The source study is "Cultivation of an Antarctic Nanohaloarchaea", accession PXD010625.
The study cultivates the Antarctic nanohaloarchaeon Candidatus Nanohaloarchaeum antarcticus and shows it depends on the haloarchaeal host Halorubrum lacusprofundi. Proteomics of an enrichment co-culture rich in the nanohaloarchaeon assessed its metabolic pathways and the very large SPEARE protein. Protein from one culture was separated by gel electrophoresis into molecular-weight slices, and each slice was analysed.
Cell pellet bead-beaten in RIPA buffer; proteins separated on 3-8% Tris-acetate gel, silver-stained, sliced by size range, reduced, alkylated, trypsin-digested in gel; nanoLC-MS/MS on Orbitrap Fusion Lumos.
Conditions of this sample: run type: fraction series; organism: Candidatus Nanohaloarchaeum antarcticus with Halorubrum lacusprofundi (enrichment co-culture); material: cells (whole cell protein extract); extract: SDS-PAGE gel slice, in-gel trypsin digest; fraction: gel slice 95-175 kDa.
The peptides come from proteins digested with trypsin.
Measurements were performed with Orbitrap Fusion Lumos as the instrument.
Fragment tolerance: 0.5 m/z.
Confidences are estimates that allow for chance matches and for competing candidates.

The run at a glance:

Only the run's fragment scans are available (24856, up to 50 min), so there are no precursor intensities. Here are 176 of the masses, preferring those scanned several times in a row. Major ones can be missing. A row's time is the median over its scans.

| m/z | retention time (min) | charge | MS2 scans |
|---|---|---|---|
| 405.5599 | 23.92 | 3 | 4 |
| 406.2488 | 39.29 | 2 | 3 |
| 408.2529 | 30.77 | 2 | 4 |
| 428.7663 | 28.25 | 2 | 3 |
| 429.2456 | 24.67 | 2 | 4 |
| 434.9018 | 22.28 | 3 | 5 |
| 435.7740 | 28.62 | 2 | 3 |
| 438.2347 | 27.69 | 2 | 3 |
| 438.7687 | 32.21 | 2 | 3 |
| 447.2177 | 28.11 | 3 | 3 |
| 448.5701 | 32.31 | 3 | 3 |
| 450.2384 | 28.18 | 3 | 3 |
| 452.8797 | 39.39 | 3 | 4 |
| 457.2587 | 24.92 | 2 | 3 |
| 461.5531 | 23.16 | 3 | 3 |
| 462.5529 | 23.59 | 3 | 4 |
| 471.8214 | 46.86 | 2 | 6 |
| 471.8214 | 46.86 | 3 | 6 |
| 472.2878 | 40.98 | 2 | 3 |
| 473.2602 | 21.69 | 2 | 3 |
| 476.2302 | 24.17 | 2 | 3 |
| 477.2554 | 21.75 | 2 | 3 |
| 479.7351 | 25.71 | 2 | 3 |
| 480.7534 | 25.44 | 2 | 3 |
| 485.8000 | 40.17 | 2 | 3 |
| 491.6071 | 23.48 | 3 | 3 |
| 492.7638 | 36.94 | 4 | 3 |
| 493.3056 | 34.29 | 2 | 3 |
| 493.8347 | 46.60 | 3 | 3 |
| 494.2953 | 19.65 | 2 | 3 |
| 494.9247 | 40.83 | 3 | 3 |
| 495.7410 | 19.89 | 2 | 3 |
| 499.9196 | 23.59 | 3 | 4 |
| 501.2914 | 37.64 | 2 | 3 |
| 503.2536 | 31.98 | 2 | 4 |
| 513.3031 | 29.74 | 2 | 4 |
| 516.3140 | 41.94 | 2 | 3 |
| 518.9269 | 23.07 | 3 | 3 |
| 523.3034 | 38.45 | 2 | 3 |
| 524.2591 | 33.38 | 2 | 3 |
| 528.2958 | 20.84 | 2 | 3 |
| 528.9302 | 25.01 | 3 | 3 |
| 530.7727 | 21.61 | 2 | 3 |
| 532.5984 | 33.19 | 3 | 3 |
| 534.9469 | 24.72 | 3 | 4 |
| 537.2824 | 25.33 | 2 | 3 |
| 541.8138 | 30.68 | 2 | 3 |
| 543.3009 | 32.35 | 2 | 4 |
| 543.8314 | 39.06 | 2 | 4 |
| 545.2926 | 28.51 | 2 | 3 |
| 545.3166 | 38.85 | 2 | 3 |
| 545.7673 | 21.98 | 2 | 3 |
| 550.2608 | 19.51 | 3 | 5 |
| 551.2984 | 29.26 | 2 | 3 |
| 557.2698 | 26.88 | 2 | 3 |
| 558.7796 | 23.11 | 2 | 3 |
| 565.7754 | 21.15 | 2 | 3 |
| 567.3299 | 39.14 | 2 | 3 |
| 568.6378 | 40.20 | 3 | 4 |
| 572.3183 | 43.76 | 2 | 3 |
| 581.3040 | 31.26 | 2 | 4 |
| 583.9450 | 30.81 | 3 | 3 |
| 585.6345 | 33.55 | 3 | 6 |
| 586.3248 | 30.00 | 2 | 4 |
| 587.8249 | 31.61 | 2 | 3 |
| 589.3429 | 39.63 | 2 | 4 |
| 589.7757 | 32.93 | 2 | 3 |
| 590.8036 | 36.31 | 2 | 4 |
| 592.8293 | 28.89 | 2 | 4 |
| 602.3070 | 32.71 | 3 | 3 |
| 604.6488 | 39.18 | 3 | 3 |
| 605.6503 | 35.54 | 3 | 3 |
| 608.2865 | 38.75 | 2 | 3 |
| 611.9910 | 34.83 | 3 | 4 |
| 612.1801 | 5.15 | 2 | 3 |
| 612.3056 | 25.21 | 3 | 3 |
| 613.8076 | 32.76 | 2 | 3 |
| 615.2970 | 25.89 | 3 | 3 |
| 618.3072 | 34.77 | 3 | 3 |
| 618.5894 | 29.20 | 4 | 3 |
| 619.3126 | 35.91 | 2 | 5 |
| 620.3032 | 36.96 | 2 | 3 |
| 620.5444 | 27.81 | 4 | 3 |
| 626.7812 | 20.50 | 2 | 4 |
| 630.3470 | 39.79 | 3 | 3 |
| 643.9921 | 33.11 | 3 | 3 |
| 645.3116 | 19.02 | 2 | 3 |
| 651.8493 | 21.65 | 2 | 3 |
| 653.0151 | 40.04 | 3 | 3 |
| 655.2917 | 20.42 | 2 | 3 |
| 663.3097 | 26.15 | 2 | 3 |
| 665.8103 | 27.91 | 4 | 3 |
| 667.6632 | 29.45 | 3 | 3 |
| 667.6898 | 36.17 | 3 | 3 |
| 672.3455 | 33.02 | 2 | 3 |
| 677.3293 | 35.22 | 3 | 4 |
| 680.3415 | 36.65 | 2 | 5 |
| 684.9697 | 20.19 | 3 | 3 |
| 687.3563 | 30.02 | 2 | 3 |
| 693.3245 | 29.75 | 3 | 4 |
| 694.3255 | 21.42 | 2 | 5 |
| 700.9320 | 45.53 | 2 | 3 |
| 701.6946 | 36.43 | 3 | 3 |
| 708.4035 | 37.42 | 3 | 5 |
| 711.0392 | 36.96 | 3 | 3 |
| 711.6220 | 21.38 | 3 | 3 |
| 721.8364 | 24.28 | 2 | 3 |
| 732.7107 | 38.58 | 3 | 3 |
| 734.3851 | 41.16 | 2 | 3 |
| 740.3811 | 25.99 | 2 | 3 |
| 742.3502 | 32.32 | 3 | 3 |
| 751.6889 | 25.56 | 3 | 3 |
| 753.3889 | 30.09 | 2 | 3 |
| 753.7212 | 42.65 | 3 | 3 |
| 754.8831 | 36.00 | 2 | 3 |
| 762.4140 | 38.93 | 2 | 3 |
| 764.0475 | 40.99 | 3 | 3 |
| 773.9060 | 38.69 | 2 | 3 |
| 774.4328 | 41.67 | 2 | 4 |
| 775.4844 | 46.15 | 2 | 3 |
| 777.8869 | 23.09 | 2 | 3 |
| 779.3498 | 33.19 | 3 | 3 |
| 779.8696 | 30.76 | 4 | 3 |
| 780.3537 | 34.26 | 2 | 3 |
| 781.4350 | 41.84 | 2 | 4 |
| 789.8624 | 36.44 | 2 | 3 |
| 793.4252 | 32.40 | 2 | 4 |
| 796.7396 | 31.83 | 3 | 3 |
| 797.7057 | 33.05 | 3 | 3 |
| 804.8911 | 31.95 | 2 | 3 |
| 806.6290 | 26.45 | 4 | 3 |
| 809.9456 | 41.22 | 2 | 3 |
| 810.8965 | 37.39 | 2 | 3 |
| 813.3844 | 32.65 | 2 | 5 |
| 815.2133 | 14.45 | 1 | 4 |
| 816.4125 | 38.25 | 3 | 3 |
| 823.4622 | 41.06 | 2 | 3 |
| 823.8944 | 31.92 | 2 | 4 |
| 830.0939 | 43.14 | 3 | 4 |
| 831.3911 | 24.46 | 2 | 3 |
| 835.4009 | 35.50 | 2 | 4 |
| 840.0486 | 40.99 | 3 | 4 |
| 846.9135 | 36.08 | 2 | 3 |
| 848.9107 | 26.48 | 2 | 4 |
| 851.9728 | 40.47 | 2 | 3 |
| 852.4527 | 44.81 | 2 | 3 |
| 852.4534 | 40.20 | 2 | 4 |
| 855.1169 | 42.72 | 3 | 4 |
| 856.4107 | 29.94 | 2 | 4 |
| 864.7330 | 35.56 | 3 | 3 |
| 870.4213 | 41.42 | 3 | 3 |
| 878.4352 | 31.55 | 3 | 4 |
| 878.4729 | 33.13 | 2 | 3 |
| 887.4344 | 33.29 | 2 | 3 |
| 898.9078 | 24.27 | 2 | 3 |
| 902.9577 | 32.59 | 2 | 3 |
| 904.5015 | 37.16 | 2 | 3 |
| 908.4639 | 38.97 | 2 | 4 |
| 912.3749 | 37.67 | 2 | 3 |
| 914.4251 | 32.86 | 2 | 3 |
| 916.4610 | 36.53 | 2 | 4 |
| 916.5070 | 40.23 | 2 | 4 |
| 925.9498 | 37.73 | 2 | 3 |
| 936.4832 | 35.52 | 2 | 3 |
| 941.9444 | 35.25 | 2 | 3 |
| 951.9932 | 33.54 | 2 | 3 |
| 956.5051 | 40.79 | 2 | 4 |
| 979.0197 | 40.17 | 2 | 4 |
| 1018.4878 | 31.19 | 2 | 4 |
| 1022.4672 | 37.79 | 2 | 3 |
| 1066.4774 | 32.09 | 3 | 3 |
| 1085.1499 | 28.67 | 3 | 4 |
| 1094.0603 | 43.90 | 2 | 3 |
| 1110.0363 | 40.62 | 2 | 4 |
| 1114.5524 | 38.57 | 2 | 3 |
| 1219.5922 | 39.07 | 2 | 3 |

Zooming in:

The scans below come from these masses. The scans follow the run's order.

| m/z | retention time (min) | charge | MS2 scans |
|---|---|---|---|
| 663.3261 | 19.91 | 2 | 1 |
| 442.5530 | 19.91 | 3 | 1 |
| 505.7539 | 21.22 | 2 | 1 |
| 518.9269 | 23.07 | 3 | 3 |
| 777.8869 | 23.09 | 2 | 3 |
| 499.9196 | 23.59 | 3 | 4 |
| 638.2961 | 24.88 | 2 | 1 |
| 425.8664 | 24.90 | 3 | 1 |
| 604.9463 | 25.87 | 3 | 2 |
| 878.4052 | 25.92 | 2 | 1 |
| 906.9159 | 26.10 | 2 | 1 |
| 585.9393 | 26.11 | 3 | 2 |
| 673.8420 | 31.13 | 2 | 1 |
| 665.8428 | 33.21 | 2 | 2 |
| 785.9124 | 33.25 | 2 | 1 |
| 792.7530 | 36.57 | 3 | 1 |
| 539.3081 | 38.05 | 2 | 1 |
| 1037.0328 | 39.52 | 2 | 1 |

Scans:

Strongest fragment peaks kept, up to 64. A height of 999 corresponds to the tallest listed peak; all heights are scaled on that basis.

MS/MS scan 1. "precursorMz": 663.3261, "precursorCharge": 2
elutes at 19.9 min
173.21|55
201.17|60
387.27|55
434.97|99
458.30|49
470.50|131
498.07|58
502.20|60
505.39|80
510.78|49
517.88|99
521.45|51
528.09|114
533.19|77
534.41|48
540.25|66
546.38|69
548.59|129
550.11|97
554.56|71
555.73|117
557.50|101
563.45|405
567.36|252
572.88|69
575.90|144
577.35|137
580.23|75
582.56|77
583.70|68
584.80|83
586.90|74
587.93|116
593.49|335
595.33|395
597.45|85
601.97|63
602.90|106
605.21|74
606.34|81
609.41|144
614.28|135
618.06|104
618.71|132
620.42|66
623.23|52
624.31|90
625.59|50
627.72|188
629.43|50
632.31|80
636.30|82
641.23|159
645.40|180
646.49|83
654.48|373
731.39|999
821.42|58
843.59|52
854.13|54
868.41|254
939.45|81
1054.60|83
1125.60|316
Sequences that fit:
#1 TVADAHPEGTTAR | 99%
Fragment annotation:
a(2) 173.21
b(2) 201.17
b(4) 387.27
y(8)²⁺ 434.97
b(5) 458.30
y(9)²⁺ 470.50
y(5) 505.39
y(10)²⁺ 528.09
y(11)²⁺ 563.45
a(6) or b(12)-H2O²⁺ 567.36
b(6)-H2O 577.35
b(6) 595.33
prec-H2O²⁺ 654.48
y(7) 731.39
b(8) 821.42
y(8) 868.41
y(9) 939.45
y(10) 1054.60
y(11) 1125.60

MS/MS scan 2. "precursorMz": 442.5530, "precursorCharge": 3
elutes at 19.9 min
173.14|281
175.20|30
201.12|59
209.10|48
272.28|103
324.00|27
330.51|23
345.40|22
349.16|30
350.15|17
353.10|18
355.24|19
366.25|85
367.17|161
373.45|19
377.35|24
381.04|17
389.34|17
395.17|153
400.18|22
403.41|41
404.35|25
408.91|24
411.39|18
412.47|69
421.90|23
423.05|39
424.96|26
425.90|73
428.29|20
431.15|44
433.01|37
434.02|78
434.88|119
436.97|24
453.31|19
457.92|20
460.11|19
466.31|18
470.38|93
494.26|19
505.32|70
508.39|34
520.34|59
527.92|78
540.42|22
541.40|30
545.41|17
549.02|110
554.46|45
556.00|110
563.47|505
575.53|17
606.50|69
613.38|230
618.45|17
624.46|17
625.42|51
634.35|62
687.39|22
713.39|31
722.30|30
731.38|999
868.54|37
The same neutral mass as scan 1, in a different charge state and at about the same time. Shared peaks include that scan's b(2), y(5), y(7), y(8), y(8)²⁺, y(9)²⁺, y(10)²⁺ and y(11)²⁺.
Sequences that fit:
#1 TVADAHPEGTTAR | 99%
Fragment annotation:
a(2) 173.14
y(1) 175.20
b(2) 201.12
b(3) 272.28
y(7)²⁺ 366.25
y(8)²⁺ 434.88
y(9)²⁺ 470.38
y(5) 505.32
y(10)²⁺ 527.92
y(11)²⁺ 563.47
y(6) 634.35
y(7)-H2O 713.39
y(7) 731.38
y(8) 868.54

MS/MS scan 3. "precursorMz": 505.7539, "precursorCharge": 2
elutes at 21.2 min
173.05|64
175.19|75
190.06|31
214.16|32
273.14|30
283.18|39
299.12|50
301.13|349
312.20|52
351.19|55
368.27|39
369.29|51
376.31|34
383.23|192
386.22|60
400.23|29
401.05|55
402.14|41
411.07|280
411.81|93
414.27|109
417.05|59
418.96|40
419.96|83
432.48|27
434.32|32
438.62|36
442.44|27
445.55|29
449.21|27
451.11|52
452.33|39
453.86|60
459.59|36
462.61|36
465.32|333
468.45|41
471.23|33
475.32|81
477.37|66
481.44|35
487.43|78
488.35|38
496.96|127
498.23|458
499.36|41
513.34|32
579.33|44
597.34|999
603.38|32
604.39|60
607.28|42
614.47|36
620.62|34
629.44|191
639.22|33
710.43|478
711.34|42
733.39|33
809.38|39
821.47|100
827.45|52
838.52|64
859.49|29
Sequences that fit:
#1 GDQIVDAHR | 99%
Fragment annotation:
b(2) 173.05
y(1) 175.19
a(3) 273.14
b(3)-H2O 283.18
b(3) 301.13
y(2) 312.20
y(3) 383.23
a(4) 386.22
b(4) 414.27
y(7)²⁺ 419.96
prec-H2O²⁺ 496.96
y(4) 498.23
y(4)+i 499.36
b(5) 513.34
y(5)-H2O 579.33
y(5) 597.34
y(6) 710.43
y(6)+i 711.34
y(7)-NH3 821.47
y(7) 838.52

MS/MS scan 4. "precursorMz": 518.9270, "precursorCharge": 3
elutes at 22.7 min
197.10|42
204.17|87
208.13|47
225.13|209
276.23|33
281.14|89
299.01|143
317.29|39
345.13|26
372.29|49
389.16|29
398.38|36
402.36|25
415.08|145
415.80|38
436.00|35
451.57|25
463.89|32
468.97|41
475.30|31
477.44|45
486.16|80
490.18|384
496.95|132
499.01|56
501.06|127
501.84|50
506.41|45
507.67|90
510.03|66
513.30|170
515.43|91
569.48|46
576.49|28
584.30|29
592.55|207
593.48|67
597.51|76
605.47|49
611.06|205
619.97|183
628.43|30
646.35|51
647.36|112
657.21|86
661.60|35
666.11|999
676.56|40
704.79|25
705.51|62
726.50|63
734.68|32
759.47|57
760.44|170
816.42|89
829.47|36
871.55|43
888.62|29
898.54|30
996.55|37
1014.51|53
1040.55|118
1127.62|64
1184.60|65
Sequences that fit:
#1 SHFD(cam)REPNPTLGK | 75%
#2 SHFDRE(cam)PNPTLGK | 10%
Same sequence; the site is what is uncertain.
Fragment annotation (best match):
a(2) 197.10
y(2) 204.17
b(2) 225.13
y(3) 317.29
b(3) 372.29
b(6)²⁺ 415.08
b(7)²⁺ 463.89
y(12)³⁺ 490.18
y(9)²⁺ 506.41
prec-H2O³⁺ 513.30
y(5) 515.43
b(9)²⁺ 569.48
y(10)²⁺ 592.55
b(10)-H2O²⁺ 611.06
b(10)²⁺ 619.97
y(11)-H2O²⁺ or y(11)-NH3²⁺ 657.21
y(11)²⁺ 666.11
b(11)²⁺ 676.56
y(7) 726.50
y(12)²⁺ 734.68
b(6) 829.47
b(8) 1040.55

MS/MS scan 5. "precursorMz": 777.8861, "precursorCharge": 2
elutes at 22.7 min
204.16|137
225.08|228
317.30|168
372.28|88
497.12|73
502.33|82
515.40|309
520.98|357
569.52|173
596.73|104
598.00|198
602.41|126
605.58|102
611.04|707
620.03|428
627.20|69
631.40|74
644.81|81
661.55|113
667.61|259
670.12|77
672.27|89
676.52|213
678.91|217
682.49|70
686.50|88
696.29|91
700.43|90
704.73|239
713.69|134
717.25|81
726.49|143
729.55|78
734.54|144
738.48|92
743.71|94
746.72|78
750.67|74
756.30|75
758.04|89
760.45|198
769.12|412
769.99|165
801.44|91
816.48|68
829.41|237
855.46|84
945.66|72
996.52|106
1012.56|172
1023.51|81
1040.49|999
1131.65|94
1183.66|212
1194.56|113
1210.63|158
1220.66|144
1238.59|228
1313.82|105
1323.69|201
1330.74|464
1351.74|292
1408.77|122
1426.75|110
Sequences that fit:
#1 SHFD(cam)REPNPTLGK | 70%
Fragment annotation:
y(2) 204.16
b(2) 225.08
y(3) 317.30
b(3) 372.28
y(5) 515.40
b(8)²⁺ 520.98
b(9)²⁺ 569.52
b(10)-H2O²⁺ 611.04
b(10)²⁺ 620.03
a(5) 672.27
b(11)²⁺ 676.52
b(5)-H2O 682.49
b(5) 700.43
y(7) 726.49
y(12)²⁺ 734.54
prec-H2O²⁺ 769.12
a(6) 801.44
b(6) 829.41
y(8) 855.46
a(8) 1012.56
b(8)-NH3 1023.51
b(8) 1040.49
y(10) 1183.66
a(10) 1210.63
b(10)-H2O 1220.66
b(10) 1238.59
a(11) 1323.69
y(11) 1330.74
b(11) 1351.74
b(12) 1408.77

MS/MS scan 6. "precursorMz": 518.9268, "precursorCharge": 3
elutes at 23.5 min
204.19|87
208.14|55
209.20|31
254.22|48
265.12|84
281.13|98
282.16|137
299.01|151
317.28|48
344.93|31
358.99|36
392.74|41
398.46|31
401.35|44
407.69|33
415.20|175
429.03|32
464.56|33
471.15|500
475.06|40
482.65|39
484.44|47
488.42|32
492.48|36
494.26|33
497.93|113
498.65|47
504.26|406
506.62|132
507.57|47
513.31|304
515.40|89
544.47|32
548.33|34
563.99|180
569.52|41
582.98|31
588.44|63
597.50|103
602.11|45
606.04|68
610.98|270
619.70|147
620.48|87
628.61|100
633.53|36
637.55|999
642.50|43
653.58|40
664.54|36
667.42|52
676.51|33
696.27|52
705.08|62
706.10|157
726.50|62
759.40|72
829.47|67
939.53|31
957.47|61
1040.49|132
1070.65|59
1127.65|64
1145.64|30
Sequences that fit:
#1 SH(cam)FDREPNPTLGK | 55%
#2 (cam)-SHFDREPNPTLGK | 35%
Same sequence; the site is what is uncertain.
Fragment annotation (best match):
y(2) 204.19
a(2) 254.22
b(2)-NH3 265.12
b(2) 282.16
y(3) 317.28
b(6)²⁺ 415.20
y(9)²⁺ 506.62
prec-H2O³⁺ 513.31
y(5) 515.40
y(10)²⁺ 563.99
b(9)²⁺ 569.52
b(10)-H2O²⁺ 610.98
b(10)²⁺ 619.70
y(11)-H2O²⁺ 628.61
y(11)²⁺ 637.55
b(11)²⁺ 676.51
b(12)²⁺ 705.08
y(7) 726.50
b(6) 829.47
b(8) 1040.49

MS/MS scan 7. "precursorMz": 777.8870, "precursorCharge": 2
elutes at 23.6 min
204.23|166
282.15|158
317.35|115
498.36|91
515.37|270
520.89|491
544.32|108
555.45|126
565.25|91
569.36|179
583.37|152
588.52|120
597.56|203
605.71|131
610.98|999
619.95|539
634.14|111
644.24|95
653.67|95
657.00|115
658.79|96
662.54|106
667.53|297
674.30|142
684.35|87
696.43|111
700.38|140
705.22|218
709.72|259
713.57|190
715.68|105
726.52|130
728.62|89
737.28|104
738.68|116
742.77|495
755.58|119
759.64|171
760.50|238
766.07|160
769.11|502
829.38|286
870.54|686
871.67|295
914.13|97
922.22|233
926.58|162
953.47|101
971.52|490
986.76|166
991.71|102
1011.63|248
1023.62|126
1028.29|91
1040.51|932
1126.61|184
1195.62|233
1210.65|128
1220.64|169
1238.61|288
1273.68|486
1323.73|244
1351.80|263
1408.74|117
Sequences that fit:
#1 SH(cam)FDREPNPTLGK | 55%
#2 (cam)-SHFDREPNPTLGK | 15%
Same sequence; the site is what is uncertain.
Fragment annotation (best match):
y(2) 204.23
b(2) 282.15
y(3) 317.35
y(5)-NH3 498.36
y(5) 515.37
b(8)²⁺ 520.89
b(4) 544.32
b(10)-H2O²⁺ 610.98
b(10)²⁺ 619.95
b(5) 700.38
y(7) 726.52
prec-H2O²⁺ 769.11
b(6) 829.38
b(7) 926.58
y(9) 1011.63
b(8) 1040.51
y(10) 1126.61
a(10) 1210.65
b(10)-H2O 1220.64
b(10) 1238.61
y(11) 1273.68
a(11) 1323.73
b(11) 1351.80
b(12) 1408.74

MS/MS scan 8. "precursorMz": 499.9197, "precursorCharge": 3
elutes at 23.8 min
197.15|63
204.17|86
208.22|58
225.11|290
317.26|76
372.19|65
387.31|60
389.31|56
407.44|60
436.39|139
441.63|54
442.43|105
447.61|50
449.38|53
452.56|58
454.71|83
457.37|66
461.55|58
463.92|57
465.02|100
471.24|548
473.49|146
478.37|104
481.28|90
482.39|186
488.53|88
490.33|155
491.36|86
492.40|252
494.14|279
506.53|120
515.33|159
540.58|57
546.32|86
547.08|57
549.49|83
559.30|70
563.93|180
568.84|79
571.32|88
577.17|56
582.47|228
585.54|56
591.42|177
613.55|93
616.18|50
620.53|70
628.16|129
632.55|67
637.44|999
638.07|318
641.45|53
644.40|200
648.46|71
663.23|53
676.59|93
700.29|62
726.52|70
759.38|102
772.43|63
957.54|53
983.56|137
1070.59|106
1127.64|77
Sequences that fit:
#1 SHFDREPNPTLGK | 98%
Fragment annotation:
a(2) 197.15
y(2) 204.17
b(2) 225.11
y(3) 317.26
b(3) 372.19
y(12)³⁺ 471.24
b(8)²⁺ 492.40
prec-H2O³⁺ 494.14
y(9)²⁺ 506.53
y(5) 515.33
y(10)²⁺ 563.93
b(10)-H2O²⁺ 582.47
b(10)²⁺ 591.42
y(11)²⁺ 637.44
b(12)²⁺ 676.59
y(7) 726.52
b(6) 772.43
b(8) 983.56

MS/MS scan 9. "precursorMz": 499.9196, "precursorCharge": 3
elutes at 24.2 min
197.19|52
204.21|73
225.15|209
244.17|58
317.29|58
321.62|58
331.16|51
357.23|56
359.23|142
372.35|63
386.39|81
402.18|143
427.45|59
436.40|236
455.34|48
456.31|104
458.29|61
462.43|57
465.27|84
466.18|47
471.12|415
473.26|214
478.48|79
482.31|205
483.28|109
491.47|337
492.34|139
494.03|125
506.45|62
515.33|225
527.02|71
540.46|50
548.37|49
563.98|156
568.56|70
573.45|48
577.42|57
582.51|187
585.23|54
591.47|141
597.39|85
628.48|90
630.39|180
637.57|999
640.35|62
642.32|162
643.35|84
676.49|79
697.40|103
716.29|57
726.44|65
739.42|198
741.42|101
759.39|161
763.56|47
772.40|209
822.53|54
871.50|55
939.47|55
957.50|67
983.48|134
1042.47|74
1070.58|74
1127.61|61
The same precursor as scan 8 and at about the same time. Recurring here: scan 8's y(2), y(3), y(5), y(7), y(9)²⁺, y(10)²⁺, y(11)²⁺ and y(12)³⁺.
Sequences that fit:
#1 SHFDREPNPTLGK | 99%
Fragment annotation:
a(2) 197.19
y(2) 204.21
b(2) 225.15
b(4)²⁺ 244.17
y(3) 317.29
b(3) 372.35
y(12)³⁺ 471.12
prec-H2O³⁺ 494.03
y(9)²⁺ 506.45
y(5) 515.33
y(10)²⁺ 563.98
b(10)-H2O²⁺ 582.51
b(10)²⁺ 591.47
y(11)-H2O²⁺ 628.48
y(11)²⁺ 637.57
b(12)²⁺ 676.49
y(7) 726.44
b(6) 772.40
b(8) 983.48

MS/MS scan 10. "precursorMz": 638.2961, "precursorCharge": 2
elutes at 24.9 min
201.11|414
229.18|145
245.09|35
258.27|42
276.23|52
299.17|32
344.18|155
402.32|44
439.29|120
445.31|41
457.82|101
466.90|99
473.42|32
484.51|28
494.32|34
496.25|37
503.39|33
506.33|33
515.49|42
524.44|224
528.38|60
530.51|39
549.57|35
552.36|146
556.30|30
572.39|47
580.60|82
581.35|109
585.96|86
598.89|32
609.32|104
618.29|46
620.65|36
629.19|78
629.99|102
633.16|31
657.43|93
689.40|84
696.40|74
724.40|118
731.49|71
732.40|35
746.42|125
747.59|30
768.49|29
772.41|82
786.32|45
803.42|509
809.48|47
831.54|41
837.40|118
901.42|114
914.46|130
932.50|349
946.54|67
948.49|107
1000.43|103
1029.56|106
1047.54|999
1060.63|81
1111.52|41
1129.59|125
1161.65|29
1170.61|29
Sequences that fit:
#1 DLDEGGHLYEK | 99%
Fragment annotation:
a(2) 201.11
b(2) 229.18
y(2)-H2O 258.27
y(2) 276.23
b(3) 344.18
y(7)²⁺ 402.32
y(3) 439.29
a(4) 445.31
y(8)-H2O²⁺ 457.82
y(8)²⁺ 466.90
y(9)²⁺ 524.44
y(4) 552.36
y(5) 689.40
a(7) 696.40
b(7) 724.40
y(6) 746.42
y(6)+i 747.59
y(7) 803.42
a(8) 809.48
b(8) 837.40
y(8)-H2O 914.46
y(8) 932.50
b(9) 1000.43
y(9)-H2O 1029.56
y(9) 1047.54
b(10)-H2O 1111.52
b(10) 1129.59

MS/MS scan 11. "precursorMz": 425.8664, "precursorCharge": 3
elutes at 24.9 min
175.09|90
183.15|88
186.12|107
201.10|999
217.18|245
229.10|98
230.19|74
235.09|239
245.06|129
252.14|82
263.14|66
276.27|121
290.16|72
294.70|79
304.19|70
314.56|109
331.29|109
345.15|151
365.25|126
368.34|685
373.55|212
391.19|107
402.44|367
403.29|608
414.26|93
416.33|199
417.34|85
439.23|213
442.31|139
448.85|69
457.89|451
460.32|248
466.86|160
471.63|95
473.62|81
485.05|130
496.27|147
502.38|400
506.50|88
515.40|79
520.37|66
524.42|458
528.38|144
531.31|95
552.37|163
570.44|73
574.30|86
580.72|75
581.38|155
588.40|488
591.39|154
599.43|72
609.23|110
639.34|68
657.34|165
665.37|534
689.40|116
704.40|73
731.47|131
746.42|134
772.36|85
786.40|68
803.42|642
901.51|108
The same neutral mass as scan 10, in a different charge state and at about the same time. Recurring here: scan 10's y(3), y(4), y(5), y(6), y(7), y(7)²⁺, y(8)²⁺ and y(9)²⁺.
Sequences that fit:
#1 DLDEGGHLYEK | 99%
Fragment annotation:
a(2) 201.10
b(2) 229.10
y(2) 276.27
y(5)²⁺ 345.15
y(7)²⁺ 402.44
y(3) 439.23
y(8)-H2O²⁺ 457.89
y(8)²⁺ 466.86
y(9)-H2O²⁺ 515.40
y(9)²⁺ 524.42
y(4) 552.37
y(10)²⁺ 580.72
y(5) 689.40
y(6) 746.42
y(7)-NH3 786.40
y(7) 803.42

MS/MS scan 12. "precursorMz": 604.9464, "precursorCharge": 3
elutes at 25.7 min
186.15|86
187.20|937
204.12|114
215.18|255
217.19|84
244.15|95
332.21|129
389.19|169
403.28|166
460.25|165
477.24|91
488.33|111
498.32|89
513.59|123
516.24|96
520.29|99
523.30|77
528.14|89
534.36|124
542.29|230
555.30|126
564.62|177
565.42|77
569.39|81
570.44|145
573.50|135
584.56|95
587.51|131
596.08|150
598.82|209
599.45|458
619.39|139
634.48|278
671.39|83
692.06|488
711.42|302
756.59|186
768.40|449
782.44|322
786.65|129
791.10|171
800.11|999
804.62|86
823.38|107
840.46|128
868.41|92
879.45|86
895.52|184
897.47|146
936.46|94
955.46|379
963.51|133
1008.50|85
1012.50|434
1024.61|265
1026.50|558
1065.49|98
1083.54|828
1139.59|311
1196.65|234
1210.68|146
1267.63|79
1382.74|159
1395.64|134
Sequences that fit:
#1 TLSEDALADEPH(cam)SADGK | 45%
#2 TLSEDALADEPHSAD(cam)GK | 25%
Same sequence; the site is what is uncertain.
Fragment annotation (best match):
y(2)-H2O 186.15
a(2) 187.20
y(2) 204.12
b(2) 215.18
a(4) 403.28
y(5)-NH3 460.25
y(5) 477.24
b(10)²⁺ 523.30
y(10)²⁺ 542.29
y(11)²⁺ 598.82
y(12)²⁺ 634.48
y(6) 671.39
y(13)²⁺ 692.06
y(14)²⁺ 756.59
y(7) 768.40
y(15)²⁺ 800.11
y(8)-H2O 879.45
y(8) 897.47
y(9) 1012.50
y(10)-H2O 1065.49
y(10) 1083.54
y(11) 1196.65
y(12) 1267.63
y(13) 1382.74

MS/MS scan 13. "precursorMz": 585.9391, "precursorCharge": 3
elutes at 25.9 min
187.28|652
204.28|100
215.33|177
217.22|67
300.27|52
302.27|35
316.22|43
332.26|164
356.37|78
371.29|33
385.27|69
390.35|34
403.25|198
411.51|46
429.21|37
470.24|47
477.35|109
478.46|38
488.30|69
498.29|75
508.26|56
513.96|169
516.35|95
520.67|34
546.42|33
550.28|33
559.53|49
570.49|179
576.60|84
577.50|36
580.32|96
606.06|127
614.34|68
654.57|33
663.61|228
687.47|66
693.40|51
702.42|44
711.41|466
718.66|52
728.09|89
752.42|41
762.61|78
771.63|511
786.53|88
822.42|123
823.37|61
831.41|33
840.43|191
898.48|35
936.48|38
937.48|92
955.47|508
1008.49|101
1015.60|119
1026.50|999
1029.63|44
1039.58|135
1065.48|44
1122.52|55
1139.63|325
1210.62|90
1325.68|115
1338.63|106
Sequences that fit:
#1 TLSEDALADEPHSADGK | 99%
Fragment annotation:
a(2) 187.28
y(2) 204.28
b(2) 215.33
b(3) 302.27
y(7)²⁺ 356.37
y(4) 390.35
a(4) 403.25
y(5) 477.35
y(10)²⁺ 513.96
y(11)²⁺ 570.49
prec-H2O³⁺ 580.32
y(12)²⁺ 606.06
y(6) 614.34
y(13)²⁺ 663.61
y(7)-H2O 693.40
a(7) 702.42
y(7) 711.41
y(14)²⁺ 728.09
y(15)²⁺ 771.63
y(8)-H2O 822.42
y(8)-H2O+i 823.37
y(8) 840.43
b(9)-H2O 898.48
y(9)-H2O 937.48
y(9) 955.47
y(10)-H2O 1008.49
y(10) 1026.50
y(11) 1139.63
y(12) 1210.62
y(13) 1325.68

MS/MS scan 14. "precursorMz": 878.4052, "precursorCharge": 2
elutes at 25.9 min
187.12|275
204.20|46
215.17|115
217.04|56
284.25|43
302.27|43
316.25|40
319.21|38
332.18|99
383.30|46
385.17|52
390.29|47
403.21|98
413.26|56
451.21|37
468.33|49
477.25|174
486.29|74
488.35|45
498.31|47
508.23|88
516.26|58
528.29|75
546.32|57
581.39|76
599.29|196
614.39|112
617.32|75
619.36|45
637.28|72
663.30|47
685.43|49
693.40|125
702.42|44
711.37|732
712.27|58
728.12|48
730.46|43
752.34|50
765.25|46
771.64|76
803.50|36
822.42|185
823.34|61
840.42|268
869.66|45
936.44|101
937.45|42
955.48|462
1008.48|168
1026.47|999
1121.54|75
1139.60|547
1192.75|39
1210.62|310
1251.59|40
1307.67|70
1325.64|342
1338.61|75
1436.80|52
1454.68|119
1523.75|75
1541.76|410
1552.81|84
The same neutral mass as scan 13, at another charge and at about the same time. Recurring here: scan 13's y(7), y(8), y(9), y(10), y(11), y(12), y(13) and y(13)²⁺.
Sequences that fit:
#1 TLSEDALADEPHSADGK | 99%
Fragment annotation:
a(2) or y(2)-NH3 187.12
y(2) 204.20
b(2) 215.17
b(3)-H2O 284.25
y(3) 319.21
y(4) 390.29
a(4) 403.21
b(4)-H2O 413.26
y(5) 477.25
b(5)-H2O 528.29
b(5) 546.32
b(6)-H2O 599.29
y(6) 614.39
b(6) 617.32
y(13)²⁺ 663.30
y(7)-H2O 693.40
a(7) 702.42
y(7) 711.37
y(7)+i 712.27
b(7) 730.46
y(8)-H2O 822.42
y(8) 840.42
y(9) 955.48
y(10)-H2O 1008.48
y(10) 1026.47
y(11)-H2O 1121.54
y(11) 1139.60
y(12) 1210.62
a(12) 1251.59
y(13)-H2O 1307.67
y(13) 1325.64
a(13) 1338.61
y(14)-H2O 1436.80
y(14) 1454.68
y(15)-H2O 1523.75
y(15) 1541.76
b(15) 1552.81

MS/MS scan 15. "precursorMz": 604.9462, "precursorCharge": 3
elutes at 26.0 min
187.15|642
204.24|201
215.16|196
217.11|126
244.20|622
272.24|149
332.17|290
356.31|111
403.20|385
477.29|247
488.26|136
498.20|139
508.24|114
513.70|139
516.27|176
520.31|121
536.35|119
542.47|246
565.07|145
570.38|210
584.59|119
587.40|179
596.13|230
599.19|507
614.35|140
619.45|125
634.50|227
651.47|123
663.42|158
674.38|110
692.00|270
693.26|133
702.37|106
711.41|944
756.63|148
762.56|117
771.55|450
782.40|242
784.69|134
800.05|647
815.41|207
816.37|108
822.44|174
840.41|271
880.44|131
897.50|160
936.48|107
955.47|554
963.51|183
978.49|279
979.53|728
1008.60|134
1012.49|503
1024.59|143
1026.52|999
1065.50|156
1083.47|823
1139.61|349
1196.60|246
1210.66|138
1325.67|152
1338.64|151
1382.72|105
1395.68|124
Sequences that fit:
#1 TLSE(cam)DALADEPHSADGK | 45%
#2 TLSED(cam)ALADEPHSADGK | 15%
#3 (cam)-TLSEDALADEPHSADGK | 5%
#4 TLSEDALAD(cam)EPHSADGK | 5%
Same sequence; the site is what is uncertain.
Fragment annotation (best match):
a(2) 187.15
y(2) 204.24
b(2) 215.16
y(7)²⁺ 356.31
y(5) 477.29
b(4) 488.26
y(10)²⁺ 513.70
y(11)²⁺ 570.38
prec-H2O³⁺ 599.19
y(6) 614.35
y(13)²⁺ 663.42
b(6) 674.38
y(7) 711.41
y(14)²⁺ 756.63
y(15)²⁺ 800.05
y(8)-H2O 822.44
y(8) 840.41
y(9) 955.47
y(10) 1026.52
y(11) 1139.61
y(12) 1210.66
y(13) 1325.67

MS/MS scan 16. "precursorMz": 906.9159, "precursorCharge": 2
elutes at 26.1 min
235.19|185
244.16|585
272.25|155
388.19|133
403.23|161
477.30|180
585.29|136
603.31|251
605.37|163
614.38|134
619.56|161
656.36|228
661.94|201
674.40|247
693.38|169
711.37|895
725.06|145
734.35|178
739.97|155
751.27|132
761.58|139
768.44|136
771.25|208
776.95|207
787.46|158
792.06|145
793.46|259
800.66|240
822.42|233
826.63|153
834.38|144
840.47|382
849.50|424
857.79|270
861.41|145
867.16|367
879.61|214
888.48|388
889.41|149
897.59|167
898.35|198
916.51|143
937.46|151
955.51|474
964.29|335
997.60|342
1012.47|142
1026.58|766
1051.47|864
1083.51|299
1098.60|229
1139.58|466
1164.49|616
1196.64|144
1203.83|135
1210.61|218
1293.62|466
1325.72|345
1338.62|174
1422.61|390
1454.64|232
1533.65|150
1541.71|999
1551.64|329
Sequences that fit: unassigned

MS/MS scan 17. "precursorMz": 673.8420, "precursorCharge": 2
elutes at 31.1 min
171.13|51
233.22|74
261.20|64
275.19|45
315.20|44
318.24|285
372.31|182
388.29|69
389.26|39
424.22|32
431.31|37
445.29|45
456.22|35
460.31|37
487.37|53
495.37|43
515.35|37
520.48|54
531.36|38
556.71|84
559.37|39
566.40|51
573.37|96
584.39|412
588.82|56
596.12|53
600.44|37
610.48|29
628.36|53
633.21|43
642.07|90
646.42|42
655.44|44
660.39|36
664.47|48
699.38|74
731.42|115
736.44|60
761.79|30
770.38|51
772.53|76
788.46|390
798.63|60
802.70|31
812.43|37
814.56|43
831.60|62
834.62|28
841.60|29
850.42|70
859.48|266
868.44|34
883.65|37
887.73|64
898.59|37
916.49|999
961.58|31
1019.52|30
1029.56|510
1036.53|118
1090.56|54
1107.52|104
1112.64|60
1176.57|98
Sequences that fit:
#1 AVM(ox)LGAGFPDGPAK | 99%
Fragment annotation:
b(2) 171.13
y(3) 315.20
b(3) 318.24
y(4) 372.31
b(4) 431.31
a(5) 460.31
y(5) 487.37
y(11)²⁺ 515.35
a(6) 531.36
b(6) 559.37
y(6)-H2O 566.40
y(6) 584.39
y(12)²⁺ 588.82
y(7) 731.42
y(8)-H2O 770.38
y(8) 788.46
y(9) 859.48
y(10) 916.49
y(11) 1029.56
y(12) 1176.57

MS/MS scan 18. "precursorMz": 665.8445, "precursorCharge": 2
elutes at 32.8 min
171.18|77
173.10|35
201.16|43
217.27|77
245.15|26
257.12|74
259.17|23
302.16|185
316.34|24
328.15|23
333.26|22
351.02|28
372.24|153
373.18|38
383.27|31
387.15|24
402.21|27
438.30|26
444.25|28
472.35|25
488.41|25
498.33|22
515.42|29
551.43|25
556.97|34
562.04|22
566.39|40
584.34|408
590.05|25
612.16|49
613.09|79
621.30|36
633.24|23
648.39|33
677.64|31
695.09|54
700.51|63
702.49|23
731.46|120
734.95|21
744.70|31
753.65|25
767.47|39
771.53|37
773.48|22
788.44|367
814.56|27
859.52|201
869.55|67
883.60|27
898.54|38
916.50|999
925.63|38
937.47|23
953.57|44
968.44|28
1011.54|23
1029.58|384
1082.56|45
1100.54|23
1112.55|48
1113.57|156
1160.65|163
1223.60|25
Relative to scan 17, the neutral mass is about 15.99 Da lighter. Shared peaks include scan 17's b(2), y(4), y(6), y(7), y(8), y(9), y(10) and y(11). Shifted by that mass: scan 17's b(3) to 302.16, y(12) to 1160.65.
Sequences that fit:
#1 AVMLGAGFPDGPAK | 99%
Fragment annotation:
b(2) 171.18
y(2)-NH3 201.16
b(3) 302.16
y(4) 372.24
y(4)+i 373.18
a(5) 444.25
b(5) 472.35
y(6)-H2O 566.39
y(6) 584.34
y(7) 731.46
y(8) 788.44
y(9) 859.52
y(10)-H2O 898.54
y(10) 916.50
y(11)-H2O 1011.54
y(11) 1029.58
b(12) 1113.57
y(12) 1160.65

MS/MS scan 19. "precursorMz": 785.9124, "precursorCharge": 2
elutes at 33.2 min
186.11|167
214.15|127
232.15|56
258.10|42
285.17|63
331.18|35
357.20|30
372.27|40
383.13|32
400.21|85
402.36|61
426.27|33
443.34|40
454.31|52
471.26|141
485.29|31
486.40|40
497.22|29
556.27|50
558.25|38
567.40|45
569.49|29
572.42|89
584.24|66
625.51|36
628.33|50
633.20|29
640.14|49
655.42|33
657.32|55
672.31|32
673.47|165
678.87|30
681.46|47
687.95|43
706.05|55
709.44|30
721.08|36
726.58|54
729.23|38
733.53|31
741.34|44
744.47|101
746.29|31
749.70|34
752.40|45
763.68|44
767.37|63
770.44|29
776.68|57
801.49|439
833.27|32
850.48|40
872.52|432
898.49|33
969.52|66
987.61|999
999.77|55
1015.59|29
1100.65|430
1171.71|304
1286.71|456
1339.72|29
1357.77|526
Sequences that fit:
#1 NVADAIDAGATGLAVGR | 99%
Fragment annotation:
a(2) 186.11
b(2) 214.15
y(2) 232.15
b(3) 285.17
y(3) 331.18
a(4) 372.27
b(4)-NH3 383.13
b(4) 400.21
y(4) 402.36
a(5) 443.34
b(5)-NH3 454.31
b(5) 471.26
a(6) 556.27
b(6)-NH3 567.40
y(6) 572.42
b(6) 584.24
y(7)-H2O 655.42
y(7) 673.47
b(7)-H2O 681.46
y(8) 744.47
b(8)-H2O 752.40
b(8) 770.44
y(9) 801.49
y(10) 872.52
b(10) 898.49
y(11)-H2O 969.52
y(11) 987.61
y(12) 1100.65
y(13) 1171.71
y(14) 1286.71
y(15) 1357.77

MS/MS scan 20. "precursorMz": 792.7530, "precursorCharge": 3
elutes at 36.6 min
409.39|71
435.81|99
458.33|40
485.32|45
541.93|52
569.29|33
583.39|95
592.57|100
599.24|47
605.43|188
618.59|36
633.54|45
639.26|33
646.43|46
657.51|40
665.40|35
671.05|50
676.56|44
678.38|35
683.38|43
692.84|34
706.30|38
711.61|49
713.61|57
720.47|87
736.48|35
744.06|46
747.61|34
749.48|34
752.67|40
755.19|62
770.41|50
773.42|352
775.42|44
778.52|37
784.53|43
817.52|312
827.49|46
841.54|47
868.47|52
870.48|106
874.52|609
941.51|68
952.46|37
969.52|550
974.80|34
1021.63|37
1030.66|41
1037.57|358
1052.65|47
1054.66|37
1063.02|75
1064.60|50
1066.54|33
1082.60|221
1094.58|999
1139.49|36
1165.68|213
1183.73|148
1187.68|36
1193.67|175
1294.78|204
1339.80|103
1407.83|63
Sequences that fit:
#1 KIEETGDPVITVGYGPDFAVLR | 99%
Fragment annotation:
b(8)²⁺ 435.81
y(4) 458.33
b(9)²⁺ 485.32
b(10)²⁺ 541.93
b(5)-H2O or b(11)-H2O²⁺ 583.39
b(11)²⁺ 592.57
y(5) 605.43
y(6) 720.47
b(7) 773.42
y(7) 817.52
b(8) 870.48
y(8) 874.52
a(9) 941.51
b(9) 969.52
y(9) 1037.57
a(10) 1054.66
b(10)-H2O 1064.60
b(10) 1082.60
y(10) 1094.58
b(11)-H2O 1165.68
b(11) 1183.73
y(11) 1193.67
y(12) 1294.78
b(13) 1339.80
y(13) 1407.83

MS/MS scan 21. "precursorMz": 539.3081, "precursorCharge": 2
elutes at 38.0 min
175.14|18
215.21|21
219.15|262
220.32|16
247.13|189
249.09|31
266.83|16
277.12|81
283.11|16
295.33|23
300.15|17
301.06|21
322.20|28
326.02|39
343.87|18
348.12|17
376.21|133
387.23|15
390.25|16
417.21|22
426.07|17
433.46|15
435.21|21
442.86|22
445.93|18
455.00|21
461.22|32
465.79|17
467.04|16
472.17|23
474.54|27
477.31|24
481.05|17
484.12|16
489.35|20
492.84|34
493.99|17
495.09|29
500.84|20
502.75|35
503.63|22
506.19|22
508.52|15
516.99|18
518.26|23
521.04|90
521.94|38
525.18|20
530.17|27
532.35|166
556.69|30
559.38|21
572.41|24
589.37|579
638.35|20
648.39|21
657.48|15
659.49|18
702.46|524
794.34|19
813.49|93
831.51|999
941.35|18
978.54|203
Sequences that fit:
#1 VFEIGPIFR | 99%
Fragment annotation:
y(1) 175.14
a(2) 219.15
b(2) 247.13
y(5)²⁺ 295.33
y(2) 322.20
b(3) 376.21
y(3)-H2O 417.21
y(3) 435.21
b(4) 489.35
y(4) 532.35
y(5)-NH3 572.41
y(5) 589.37
y(6) 702.46
y(7)-H2O 813.49
y(7) 831.51
y(8) 978.54

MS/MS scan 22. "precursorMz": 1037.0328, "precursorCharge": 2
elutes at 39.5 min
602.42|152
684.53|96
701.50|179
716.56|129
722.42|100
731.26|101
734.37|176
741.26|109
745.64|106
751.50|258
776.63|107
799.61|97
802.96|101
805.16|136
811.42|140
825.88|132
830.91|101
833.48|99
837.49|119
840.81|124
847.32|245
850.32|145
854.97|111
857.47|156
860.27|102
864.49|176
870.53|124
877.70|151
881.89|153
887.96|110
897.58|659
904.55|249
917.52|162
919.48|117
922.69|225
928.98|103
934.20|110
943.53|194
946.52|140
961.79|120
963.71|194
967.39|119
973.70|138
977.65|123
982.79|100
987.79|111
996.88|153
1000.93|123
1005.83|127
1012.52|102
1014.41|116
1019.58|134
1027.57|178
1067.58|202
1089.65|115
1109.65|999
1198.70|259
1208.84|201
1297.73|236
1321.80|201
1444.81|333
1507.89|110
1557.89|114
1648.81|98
Sequences that fit:
#1 SFMEAGELVPDPVVNEIVK | 99%
Fragment annotation:
y(5) 602.42
y(6) 701.50
b(7)-H2O 734.37
a(8) 837.49
b(8)-H2O 847.32
y(8) 897.58
b(9)-H2O 946.52
y(9) 1012.52
y(10) 1109.65
y(11) 1208.84
y(12) 1321.80
y(14) 1507.89

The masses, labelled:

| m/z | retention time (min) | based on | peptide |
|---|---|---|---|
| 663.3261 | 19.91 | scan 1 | TVADAHPEGTTAR |
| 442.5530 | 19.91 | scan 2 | TVADAHPEGTTAR |
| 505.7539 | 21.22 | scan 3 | GDQIVDAHR |
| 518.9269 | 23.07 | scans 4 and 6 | SHFD(cam)REPNPTLGK (site uncertain) |
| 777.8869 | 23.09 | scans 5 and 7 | SHFD(cam)REPNPTLGK (uncertain) |
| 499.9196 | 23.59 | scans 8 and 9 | SHFDREPNPTLGK |
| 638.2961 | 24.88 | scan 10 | DLDEGGHLYEK |
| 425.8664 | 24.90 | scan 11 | DLDEGGHLYEK |
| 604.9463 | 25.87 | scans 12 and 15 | TLSEDALADEPH(cam)SADGK (only a guess) |
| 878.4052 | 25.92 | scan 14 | TLSEDALADEPHSADGK |
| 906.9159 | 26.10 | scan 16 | unlabelled |
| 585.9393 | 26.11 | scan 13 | TLSEDALADEPHSADGK |
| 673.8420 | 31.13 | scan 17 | AVM(ox)LGAGFPDGPAK |
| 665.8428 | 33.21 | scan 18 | AVMLGAGFPDGPAK |
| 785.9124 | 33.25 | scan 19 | NVADAIDAGATGLAVGR |
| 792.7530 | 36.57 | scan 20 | KIEETGDPVITVGYGPDFAVLR |
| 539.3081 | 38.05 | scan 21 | VFEIGPIFR |
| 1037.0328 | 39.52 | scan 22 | SFMEAGELVPDPVVNEIVK |